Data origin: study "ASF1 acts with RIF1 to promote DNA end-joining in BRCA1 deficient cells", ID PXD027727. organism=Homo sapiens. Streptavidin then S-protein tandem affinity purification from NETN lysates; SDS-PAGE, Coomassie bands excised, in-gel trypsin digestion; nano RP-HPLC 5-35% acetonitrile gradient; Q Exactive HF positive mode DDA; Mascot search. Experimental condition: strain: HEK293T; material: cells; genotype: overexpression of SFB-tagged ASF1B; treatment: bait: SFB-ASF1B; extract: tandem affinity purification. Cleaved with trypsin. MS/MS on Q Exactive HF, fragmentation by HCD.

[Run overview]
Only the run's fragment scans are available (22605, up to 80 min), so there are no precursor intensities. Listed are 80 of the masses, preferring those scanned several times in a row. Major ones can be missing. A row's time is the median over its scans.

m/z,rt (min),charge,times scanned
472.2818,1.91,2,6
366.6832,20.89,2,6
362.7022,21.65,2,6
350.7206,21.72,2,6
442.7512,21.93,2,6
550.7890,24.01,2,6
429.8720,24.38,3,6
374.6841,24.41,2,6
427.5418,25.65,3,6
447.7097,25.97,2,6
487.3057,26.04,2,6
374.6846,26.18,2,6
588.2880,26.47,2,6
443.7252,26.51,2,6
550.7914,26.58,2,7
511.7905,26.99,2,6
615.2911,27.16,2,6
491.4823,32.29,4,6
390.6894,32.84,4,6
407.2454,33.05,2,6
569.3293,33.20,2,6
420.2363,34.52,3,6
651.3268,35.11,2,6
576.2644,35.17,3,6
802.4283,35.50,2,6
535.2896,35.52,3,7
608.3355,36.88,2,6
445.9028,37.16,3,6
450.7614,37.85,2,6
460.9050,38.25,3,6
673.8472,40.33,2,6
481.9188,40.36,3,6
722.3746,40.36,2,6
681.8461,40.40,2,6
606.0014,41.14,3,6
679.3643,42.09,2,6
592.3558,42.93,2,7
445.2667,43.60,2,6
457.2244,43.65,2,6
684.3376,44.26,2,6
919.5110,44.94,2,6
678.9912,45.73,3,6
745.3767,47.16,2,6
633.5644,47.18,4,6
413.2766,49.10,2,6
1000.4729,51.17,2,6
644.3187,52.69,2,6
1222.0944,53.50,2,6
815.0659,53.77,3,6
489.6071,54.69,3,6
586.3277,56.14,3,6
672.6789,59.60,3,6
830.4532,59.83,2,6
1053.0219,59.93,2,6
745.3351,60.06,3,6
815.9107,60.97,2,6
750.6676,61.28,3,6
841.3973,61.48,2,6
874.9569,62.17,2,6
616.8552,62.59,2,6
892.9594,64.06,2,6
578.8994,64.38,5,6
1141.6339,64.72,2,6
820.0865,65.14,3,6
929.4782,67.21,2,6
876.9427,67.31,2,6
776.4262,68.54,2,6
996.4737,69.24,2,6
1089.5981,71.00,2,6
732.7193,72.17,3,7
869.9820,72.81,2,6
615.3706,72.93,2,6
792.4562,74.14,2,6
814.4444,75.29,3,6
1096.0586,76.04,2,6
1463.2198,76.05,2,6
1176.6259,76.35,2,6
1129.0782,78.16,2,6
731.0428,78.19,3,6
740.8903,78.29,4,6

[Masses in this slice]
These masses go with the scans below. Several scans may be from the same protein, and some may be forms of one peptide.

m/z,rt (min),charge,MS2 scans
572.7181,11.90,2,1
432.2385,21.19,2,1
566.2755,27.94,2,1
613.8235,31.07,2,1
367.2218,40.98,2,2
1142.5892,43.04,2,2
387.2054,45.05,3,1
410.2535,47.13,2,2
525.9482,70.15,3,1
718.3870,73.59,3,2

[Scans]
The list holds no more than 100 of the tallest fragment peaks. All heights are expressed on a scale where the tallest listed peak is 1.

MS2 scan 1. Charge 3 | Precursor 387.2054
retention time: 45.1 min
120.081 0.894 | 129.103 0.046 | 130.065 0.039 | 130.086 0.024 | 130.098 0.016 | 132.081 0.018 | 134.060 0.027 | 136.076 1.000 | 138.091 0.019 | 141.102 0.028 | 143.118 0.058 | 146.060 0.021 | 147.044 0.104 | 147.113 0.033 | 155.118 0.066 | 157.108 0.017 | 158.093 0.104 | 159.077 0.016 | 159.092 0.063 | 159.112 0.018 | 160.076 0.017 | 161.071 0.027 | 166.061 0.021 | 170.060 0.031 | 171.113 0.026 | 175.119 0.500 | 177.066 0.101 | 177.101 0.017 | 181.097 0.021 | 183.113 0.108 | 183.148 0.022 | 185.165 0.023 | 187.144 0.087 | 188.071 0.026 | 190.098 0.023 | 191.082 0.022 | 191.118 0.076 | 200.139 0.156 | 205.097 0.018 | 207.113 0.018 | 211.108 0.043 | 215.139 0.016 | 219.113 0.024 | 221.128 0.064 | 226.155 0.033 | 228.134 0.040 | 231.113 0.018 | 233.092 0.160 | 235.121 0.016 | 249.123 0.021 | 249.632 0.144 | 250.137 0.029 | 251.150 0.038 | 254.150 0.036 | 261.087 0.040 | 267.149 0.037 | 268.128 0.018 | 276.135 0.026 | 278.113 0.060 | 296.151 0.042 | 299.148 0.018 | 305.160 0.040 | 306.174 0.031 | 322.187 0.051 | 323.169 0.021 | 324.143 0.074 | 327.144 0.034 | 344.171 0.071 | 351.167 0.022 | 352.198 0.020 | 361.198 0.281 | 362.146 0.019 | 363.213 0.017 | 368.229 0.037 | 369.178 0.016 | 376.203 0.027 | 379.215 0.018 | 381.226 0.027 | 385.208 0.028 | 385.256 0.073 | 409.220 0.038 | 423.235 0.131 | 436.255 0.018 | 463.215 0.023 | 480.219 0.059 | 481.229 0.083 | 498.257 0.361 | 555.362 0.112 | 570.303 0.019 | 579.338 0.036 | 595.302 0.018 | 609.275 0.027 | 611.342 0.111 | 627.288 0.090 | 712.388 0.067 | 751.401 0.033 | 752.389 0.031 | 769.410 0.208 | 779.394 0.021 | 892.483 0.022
Ions assigned:
ion	m/z
y1	175.119
y2	361.198
y3	498.257
y3++	249.632
y4	611.342
y4++	306.174
y5	712.388
y6	769.410
y6++	385.208
b2	278.113
y1-H2O	157.108
y1-NH3	158.093
y2-NH3	344.171
y3-NH3	481.229
y6-H2O	751.401
y6-NH3	752.389
y6-H2O++	376.203
b2-NH3	261.087
internal LG-CO	143.118
internal GT	159.077
internal LG	171.113
internal TI-CO	187.144
internal NL-CO	200.139
internal TI	215.139
internal NL	228.134
internal IH	251.150
internal HW-CO	296.151
internal HW	324.143
internal TIH	352.198
internal GTIH	409.220
imm. Y	136.076
imm. W	159.092
Proposed sequence: YNLGTIHWR
Estimated probability: 99%
Protein: Tonsoku-like protein (TONSL, Q96HA7)

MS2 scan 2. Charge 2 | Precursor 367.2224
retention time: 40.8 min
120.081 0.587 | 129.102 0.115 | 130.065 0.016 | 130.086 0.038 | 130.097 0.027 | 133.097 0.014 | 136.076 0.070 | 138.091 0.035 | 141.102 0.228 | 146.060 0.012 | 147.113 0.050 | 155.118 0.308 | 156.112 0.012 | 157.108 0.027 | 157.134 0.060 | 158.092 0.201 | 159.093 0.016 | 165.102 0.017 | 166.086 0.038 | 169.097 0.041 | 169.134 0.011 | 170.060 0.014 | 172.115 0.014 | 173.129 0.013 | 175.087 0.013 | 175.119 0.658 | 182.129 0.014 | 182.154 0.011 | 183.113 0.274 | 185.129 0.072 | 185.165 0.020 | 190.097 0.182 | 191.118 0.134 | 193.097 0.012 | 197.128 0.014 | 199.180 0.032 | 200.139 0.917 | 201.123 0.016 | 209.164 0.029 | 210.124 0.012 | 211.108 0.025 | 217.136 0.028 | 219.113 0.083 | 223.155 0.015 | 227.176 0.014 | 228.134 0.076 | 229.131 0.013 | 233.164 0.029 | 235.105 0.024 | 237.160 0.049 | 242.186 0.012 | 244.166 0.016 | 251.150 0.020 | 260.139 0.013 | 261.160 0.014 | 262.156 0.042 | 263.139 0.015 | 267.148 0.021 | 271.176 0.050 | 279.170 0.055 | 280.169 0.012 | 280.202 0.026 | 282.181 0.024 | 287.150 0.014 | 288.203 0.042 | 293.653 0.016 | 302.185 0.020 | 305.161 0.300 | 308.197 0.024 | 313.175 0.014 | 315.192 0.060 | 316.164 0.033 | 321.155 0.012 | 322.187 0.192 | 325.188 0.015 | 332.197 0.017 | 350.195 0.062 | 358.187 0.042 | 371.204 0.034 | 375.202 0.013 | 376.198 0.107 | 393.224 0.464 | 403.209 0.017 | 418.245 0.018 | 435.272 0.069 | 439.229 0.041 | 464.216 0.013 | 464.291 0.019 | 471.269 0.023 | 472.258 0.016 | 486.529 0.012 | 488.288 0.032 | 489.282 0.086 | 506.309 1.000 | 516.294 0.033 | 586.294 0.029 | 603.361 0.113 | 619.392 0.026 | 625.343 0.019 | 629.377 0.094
Ions assigned: nothing assigned
Proposed sequence: not identified

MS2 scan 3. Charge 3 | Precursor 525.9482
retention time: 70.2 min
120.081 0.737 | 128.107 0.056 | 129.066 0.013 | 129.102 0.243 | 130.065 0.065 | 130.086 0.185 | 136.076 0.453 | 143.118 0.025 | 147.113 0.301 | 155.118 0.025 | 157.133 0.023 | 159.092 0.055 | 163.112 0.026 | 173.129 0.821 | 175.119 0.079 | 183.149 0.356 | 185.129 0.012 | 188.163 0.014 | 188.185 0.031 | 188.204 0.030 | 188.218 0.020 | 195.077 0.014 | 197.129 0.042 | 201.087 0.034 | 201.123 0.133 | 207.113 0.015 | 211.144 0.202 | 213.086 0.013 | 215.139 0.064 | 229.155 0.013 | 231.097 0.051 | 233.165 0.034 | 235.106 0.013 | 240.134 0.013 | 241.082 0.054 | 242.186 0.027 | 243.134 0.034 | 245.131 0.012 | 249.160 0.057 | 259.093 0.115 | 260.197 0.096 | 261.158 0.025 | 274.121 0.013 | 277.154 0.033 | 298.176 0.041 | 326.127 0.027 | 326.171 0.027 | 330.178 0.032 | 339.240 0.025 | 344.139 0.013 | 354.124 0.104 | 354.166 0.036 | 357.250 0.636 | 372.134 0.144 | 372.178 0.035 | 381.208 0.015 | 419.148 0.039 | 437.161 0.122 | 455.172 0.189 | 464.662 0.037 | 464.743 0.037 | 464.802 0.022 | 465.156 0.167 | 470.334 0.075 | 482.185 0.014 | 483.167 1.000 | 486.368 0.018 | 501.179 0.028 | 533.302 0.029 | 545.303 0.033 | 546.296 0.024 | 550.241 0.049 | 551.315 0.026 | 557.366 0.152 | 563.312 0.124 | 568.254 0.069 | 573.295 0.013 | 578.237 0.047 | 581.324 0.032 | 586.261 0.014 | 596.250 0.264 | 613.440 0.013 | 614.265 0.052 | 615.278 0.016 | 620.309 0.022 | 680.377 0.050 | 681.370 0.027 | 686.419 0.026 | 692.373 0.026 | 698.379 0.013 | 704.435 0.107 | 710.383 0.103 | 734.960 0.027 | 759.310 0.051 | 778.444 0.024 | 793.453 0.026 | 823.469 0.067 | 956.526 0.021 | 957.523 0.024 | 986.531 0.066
Ions assigned:
ion	m/z
y1	147.113
y2	260.197
y3	357.250
y4	470.334
y5	557.366
y6	704.435
b2	201.123
b3	354.124
b4	483.167
b5	596.250
b6	759.310
y1-H2O	129.102
y1-NH3	130.086
y2-H2O	242.186
y3-H2O	339.240
y6-H2O	686.419
b4-H2O	465.156
b5-H2O	578.237
a2	173.129
a3	326.127
a4	455.172
a5	568.254
internal LP-CO	183.149
internal FS-CO	207.113
internal LP	211.144
internal EI-CO	215.139
internal LF-CO	233.165
internal FS	235.106
internal EI	243.134
internal IY-CO	249.160
internal LF	261.158
internal IY	277.154
internal SLP	298.176
imm. F	120.081
imm. Y	136.076
Proposed sequence: SLEEIYLFSLPIK with an aluminium ion in place of three protons (+23.958 Da) (unlocalised)
Estimated probability: 90%
Protein: Small ribosomal subunit protein uS5 (RPS2, P15880)

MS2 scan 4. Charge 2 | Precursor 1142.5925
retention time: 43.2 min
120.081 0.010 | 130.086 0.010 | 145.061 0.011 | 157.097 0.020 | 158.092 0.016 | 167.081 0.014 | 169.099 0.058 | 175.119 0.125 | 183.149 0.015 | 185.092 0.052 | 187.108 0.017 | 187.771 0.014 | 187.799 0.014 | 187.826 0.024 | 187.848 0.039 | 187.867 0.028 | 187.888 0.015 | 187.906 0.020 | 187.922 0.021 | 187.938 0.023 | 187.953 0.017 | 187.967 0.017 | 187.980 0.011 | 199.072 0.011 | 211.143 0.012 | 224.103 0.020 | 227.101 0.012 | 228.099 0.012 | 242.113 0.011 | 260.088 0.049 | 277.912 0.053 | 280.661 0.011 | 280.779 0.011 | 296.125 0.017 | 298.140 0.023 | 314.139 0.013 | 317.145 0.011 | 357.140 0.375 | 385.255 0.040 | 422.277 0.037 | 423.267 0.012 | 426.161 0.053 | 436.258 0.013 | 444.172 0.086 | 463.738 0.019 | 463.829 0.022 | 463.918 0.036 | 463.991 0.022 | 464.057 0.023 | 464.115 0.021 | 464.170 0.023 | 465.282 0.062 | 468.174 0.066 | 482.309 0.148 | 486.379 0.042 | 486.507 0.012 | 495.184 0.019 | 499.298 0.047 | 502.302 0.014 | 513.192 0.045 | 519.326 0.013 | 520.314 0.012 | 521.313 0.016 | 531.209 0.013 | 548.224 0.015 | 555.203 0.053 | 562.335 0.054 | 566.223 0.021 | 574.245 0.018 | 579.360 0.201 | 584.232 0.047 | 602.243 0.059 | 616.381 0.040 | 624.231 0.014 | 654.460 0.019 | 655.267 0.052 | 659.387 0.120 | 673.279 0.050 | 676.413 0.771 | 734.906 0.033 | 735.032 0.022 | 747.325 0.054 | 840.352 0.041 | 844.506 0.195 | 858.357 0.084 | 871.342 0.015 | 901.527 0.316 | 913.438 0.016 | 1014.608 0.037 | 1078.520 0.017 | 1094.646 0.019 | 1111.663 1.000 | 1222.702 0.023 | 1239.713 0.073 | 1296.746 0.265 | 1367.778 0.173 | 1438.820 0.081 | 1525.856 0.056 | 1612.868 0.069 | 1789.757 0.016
Ions assigned:
ion	m/z
y1	175.119
y3	385.255
y4	482.309
y5	579.360
y6	676.413
y8	844.506
y9	901.527
y10	1014.608
y11	1111.663
y12	1239.713
y13	1296.746
y14	1367.778
y15	1438.820
y16	1525.856
y17	1612.868
b2	187.108
y1-NH3	158.092
y4-NH3	465.282
y5-NH3	562.335
y6-NH3	659.387
y11-NH3	1094.646
y12-NH3	1222.702
b2-H2O	169.099
b3-H2O	298.140
internal SG	145.061
internal PS-CO	157.097
internal PS-H2O	167.081
internal PL-CO	183.149
internal PS	185.092
internal PL	211.143
internal PSG-H2O	224.103
internal EP	227.101
internal PSG	242.113
internal SGD	260.088
internal SSAA	317.145
internal PSGD	357.140
internal PLGPA	436.258
internal PSGDS	444.172
internal PPPPI	502.302
Proposed sequence: VSEPSGDSSAAGQPLGPAPPPPIR
Estimated probability: 99%
Protein: Tonsoku-like protein (TONSL, Q96HA7)

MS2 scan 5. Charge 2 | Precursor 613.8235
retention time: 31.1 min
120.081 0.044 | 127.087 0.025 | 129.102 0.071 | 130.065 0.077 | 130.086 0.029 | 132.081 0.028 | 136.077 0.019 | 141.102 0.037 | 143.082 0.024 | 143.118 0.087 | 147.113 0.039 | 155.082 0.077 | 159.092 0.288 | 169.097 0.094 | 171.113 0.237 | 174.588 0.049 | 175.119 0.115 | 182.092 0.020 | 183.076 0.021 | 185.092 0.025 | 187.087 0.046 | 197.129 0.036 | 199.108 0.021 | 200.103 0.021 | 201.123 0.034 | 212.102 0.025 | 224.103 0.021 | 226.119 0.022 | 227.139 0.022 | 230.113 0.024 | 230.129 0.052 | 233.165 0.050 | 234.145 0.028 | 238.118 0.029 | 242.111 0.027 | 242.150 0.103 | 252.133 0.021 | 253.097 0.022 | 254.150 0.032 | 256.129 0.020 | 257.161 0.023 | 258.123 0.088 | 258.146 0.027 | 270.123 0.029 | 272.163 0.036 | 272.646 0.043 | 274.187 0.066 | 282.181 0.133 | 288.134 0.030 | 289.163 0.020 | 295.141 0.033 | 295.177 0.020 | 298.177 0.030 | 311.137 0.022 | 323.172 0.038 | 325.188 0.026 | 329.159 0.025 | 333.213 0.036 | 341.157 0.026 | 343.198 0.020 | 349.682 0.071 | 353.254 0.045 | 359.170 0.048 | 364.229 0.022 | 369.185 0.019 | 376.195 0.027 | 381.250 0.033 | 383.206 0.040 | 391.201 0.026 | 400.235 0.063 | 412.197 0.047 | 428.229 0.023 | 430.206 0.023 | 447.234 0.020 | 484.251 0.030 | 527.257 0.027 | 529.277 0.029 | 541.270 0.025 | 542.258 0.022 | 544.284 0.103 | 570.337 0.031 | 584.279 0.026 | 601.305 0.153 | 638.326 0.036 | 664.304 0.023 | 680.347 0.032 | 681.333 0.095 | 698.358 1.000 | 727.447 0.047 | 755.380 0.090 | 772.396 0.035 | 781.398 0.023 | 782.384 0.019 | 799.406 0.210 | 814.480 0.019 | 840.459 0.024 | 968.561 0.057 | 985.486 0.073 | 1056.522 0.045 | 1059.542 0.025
Ions assigned:
ion	m/z
y1	175.119
y2	289.163
y3	376.195
y4	447.234
y5	544.284
y6	601.305
y7	698.358
y7++	349.682
y8	799.406
y9	985.486
y10	1056.522
b2	171.113
b3	242.150
b4	428.229
b5	529.277
y3-NH3	359.170
y4-NH3	430.206
y5-NH3	527.257
y6-NH3	584.279
y7-H2O	680.347
y7-NH3	681.333
y8-H2O	781.398
y8-NH3	782.384
y8-H2O++	391.201
a2	143.118
a4	400.235
internal PG-CO	127.087
internal PA-CO	141.102
internal AA	143.082
internal PG	155.082
internal PA	169.097
internal TP	199.108
internal GPA	226.119
internal AW-CO	230.129
internal TPG-H2O	238.118
internal PGP	252.133
internal TPG	256.129
internal AW	258.123
internal WT-H2O	270.123
internal WT	288.134
internal PGPA	323.172
internal AAW	329.159
imm. W	159.092
Proposed sequence: VAAWTPGPASNR
Estimated probability: 99%
Protein: Tonsoku-like protein (TONSL, Q96HA7)

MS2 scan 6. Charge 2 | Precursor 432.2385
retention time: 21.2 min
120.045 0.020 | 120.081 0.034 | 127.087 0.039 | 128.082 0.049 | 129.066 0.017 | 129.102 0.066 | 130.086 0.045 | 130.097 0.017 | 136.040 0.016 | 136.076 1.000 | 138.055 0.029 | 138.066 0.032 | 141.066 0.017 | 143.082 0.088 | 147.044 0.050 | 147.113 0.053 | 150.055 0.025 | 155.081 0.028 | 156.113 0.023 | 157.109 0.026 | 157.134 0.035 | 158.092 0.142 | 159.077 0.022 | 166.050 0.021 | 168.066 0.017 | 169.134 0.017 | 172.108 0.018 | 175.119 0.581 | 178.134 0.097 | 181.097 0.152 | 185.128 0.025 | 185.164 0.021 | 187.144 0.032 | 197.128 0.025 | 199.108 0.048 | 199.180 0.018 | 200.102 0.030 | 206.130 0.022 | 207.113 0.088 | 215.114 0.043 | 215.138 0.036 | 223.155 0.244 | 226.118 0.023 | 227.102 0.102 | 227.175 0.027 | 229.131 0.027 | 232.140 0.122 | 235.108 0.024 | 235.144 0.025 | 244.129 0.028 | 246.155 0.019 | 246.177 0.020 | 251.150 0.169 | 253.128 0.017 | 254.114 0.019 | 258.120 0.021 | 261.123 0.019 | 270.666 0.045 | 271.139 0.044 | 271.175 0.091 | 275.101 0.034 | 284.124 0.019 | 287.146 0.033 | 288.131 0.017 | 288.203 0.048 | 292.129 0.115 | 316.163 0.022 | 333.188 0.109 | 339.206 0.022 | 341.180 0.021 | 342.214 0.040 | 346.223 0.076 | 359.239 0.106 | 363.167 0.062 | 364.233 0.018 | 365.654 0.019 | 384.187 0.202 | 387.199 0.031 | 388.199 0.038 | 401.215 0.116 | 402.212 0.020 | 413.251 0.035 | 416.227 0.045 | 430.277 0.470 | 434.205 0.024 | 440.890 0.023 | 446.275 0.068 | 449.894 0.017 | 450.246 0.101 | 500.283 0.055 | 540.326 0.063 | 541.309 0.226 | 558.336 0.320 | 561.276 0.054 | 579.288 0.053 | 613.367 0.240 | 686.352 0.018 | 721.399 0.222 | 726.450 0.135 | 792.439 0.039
Ions assigned:
ion	m/z
y1	175.119
y2	288.203
y3	359.239
y4	430.277
y5	558.336
y6	721.399
y7	792.439
b2	143.082
b4	434.205
y1-H2O	157.109
y1-NH3	158.092
y2-NH3	271.175
y3-NH3	342.214
y4-NH3	413.251
y5-NH3	541.309
b3-H2O	288.131
internal AI-CO	157.134
internal QA-CO	172.108
internal AI	185.128
internal QA	200.102
internal AY-CO	207.113
internal AY	235.108
internal QAA	271.139
internal YQ	292.129
internal AYQ	363.167
imm. Y	136.076
Proposed sequence: AAYQAAIR
Estimated probability: 99%
Protein: Tonsoku-like protein (TONSL, Q96HA7)

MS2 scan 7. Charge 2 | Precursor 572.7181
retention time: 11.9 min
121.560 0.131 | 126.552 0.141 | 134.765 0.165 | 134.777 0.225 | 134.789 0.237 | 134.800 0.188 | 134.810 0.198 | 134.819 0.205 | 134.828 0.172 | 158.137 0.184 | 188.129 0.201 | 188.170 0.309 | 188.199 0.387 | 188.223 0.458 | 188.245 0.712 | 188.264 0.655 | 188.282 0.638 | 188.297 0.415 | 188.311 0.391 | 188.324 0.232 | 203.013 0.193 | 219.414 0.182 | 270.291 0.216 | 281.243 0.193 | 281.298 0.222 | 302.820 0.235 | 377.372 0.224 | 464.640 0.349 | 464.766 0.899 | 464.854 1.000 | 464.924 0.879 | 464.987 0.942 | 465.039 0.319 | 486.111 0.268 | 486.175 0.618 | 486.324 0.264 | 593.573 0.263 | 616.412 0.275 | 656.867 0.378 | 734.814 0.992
Ions assigned: nothing assigned
Proposed sequence: none found

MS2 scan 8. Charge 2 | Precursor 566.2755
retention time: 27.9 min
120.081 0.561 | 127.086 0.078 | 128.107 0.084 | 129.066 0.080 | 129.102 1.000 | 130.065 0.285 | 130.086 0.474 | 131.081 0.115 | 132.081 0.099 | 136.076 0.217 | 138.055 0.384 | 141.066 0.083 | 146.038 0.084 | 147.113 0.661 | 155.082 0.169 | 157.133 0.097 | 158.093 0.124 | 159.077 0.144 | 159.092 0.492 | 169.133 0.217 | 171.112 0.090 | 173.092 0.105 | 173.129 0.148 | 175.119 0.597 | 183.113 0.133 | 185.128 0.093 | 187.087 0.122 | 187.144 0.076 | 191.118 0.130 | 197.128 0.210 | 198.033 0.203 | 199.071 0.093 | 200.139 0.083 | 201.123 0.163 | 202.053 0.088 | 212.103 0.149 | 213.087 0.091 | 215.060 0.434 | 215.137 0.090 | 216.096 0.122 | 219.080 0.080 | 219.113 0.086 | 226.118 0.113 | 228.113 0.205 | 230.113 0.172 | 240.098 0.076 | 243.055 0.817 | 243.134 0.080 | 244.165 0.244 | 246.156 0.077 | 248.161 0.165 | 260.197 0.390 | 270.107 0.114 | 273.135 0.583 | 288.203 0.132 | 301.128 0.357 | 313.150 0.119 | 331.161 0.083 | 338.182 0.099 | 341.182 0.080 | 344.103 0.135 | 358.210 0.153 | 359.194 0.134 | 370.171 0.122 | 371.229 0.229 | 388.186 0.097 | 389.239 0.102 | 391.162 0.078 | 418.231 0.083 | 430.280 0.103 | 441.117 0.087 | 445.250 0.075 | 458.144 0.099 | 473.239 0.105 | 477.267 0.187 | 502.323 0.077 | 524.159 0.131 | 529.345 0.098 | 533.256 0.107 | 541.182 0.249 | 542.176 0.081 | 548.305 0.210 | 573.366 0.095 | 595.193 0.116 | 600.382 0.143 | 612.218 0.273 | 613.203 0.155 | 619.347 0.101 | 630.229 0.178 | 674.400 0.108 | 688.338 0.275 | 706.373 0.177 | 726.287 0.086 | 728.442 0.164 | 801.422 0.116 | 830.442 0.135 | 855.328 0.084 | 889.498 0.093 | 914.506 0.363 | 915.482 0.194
Ions assigned:
ion	m/z
y1	147.113
y2	260.197
y3	389.239
y4	502.323
y1-H2O	129.102
y1-NH3	130.086
y3-H2O	371.229
b2-H2O	240.098
b6-NH3	726.287
b7-NH3	855.328
a2	230.113
Proposed sequence: QEQEDLELK
Estimated probability: 90%
Protein: Golgin subfamily A member 4 (GOLGA4, Q13439)
Probably mixed in: AM[+15.9949]GEQAVALAR, 2+, precursor 566.79. Ions: y1 175.119, b2 219.080, y2 246.156, y4 430.280, y5 529.345, y6 600.382, y7 728.442, y9 914.506

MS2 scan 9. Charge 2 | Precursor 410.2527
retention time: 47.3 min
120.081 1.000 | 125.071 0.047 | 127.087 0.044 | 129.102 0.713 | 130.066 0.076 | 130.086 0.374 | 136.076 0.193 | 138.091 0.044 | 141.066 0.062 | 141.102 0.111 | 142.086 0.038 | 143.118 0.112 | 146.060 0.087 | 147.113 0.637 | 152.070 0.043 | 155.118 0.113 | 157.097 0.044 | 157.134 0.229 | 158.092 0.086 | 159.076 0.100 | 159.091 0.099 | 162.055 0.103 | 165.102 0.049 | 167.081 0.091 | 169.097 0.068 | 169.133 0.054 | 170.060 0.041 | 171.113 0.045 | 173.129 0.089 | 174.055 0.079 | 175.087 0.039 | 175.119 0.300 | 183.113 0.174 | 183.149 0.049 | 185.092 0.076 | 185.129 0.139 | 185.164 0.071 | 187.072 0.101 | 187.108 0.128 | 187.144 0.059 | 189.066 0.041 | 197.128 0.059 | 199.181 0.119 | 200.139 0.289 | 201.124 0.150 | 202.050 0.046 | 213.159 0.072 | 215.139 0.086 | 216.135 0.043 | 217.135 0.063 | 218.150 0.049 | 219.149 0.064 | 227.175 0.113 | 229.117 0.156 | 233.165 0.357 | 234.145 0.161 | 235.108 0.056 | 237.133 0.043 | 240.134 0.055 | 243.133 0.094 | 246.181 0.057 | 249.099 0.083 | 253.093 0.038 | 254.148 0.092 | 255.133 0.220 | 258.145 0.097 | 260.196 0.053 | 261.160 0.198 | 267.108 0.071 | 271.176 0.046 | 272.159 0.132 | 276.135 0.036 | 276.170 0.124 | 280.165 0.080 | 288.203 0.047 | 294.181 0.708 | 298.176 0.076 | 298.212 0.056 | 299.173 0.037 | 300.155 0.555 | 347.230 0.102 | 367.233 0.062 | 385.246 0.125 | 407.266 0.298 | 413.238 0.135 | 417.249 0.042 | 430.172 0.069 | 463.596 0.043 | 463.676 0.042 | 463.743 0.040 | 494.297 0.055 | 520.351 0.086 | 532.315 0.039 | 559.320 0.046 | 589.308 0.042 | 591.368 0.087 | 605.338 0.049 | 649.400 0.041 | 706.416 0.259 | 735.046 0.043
Ions assigned:
ion	m/z
y1	147.113
y2	294.181
y3	407.266
y4	520.351
b2	187.072
b3	300.155
b4	413.238
y1-H2O	129.102
y1-NH3	130.086
y2-H2O	276.170
a2	159.076
a3	272.159
a4	385.246
imm. F	120.081
Proposed sequence: EGIILFK
Estimated probability: 45%
Lower-ranked matches: LEGLFLK 5%; GEILIFK 5%; anything else 45%
More than one peptide fits the precursor and some of the fragments.
Protein: Lupus La protein (SSB, P05455), if the peptide is right

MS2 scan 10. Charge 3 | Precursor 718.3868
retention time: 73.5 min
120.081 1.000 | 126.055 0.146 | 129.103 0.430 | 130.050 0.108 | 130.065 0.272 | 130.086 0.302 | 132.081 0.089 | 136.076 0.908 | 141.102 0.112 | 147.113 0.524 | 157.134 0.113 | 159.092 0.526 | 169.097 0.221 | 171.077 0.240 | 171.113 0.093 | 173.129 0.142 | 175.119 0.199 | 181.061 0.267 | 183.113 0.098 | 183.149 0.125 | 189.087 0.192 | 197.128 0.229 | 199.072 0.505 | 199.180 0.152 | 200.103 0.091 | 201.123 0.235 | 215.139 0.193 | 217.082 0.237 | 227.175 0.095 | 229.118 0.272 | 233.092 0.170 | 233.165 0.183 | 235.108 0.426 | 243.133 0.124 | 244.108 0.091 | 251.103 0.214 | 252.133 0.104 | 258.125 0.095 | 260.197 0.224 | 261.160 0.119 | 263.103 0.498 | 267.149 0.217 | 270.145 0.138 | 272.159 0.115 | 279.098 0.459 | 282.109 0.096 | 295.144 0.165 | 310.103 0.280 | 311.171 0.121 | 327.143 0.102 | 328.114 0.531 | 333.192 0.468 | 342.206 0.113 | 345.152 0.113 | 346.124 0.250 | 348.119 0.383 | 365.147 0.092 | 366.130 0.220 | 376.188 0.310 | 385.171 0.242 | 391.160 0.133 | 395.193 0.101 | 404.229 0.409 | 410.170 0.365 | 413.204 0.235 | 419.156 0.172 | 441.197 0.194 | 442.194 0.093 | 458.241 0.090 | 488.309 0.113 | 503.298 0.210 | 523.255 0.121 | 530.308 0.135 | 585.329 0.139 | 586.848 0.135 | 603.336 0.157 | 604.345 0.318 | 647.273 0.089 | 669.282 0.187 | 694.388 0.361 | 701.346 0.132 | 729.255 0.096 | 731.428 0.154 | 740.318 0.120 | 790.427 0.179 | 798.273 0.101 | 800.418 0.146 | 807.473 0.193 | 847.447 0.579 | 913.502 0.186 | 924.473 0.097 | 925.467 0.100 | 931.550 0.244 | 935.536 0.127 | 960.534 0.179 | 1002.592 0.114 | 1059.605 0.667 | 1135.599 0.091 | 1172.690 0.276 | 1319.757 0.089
Ions assigned:
ion	m/z
y1	147.113
y2	260.197
y4	488.309
y5	603.336
y6	731.428
y8	931.550
y9	1002.592
y10	1059.605
y10++	530.308
y11	1172.690
y11++	586.848
y12	1319.757
b2	217.082
b3	346.124
y1-H2O	129.103
y1-NH3	130.086
y5-H2O	585.329
b2-H2O	199.072
b3-H2O	328.114
b4-H2O	441.197
a2	189.087
internal ASL	272.159
internal IDF	376.188
internal DFF	410.170
internal IDFF	523.255
imm. F	120.081
Proposed sequence: ESEIIDFFLGASLKDEVLK
Estimated probability: 99%
Protein: Small ribosomal subunit protein uS5 (RPS2, P15880)
Probably mixed in: YDSAPATDGSGTALGWTVAWK, 3+, precursor 718.68. Ions: b2 279.098, y2 333.192, b3 366.130, y3 404.229, y4 503.298, y5 604.345, y6 790.427, y7 847.447, y8 960.534

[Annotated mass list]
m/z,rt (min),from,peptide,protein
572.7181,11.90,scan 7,no label,-
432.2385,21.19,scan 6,AAYQAAIR,TONSL
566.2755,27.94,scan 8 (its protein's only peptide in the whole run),QEQEDLELK,GOLGA4 (rests on one peptide)
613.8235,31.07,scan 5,VAAWTPGPASNR,TONSL
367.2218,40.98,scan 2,no label,-
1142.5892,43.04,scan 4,VSEPSGDSSAAGQPLGPAPPPPIR,TONSL
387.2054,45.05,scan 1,YNLGTIHWR,TONSL
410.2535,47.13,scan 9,EGIILFK (only a guess),"SSB, if the peptide is right"
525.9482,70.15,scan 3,SLEEIYLFSLPIK with an aluminium ion in place of three protons (+23.958 Da) (unlocalised),RPS2
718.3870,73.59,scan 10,ESEIIDFFLGASLKDEVLK,RPS2

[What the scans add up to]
- Scans 1, 4, 5 and 6: 4 peptides of Tonsoku-like protein (TONSL, Q96HA7). These scans cover residues 206-214, 769-780, 790-797 and 911-934 of its 1378 residues.
- Scans 3 and 10: 2 peptides of Small ribosomal subunit protein uS5 (RPS2, P15880). These scans cover residues 77-108 of its 293 residues.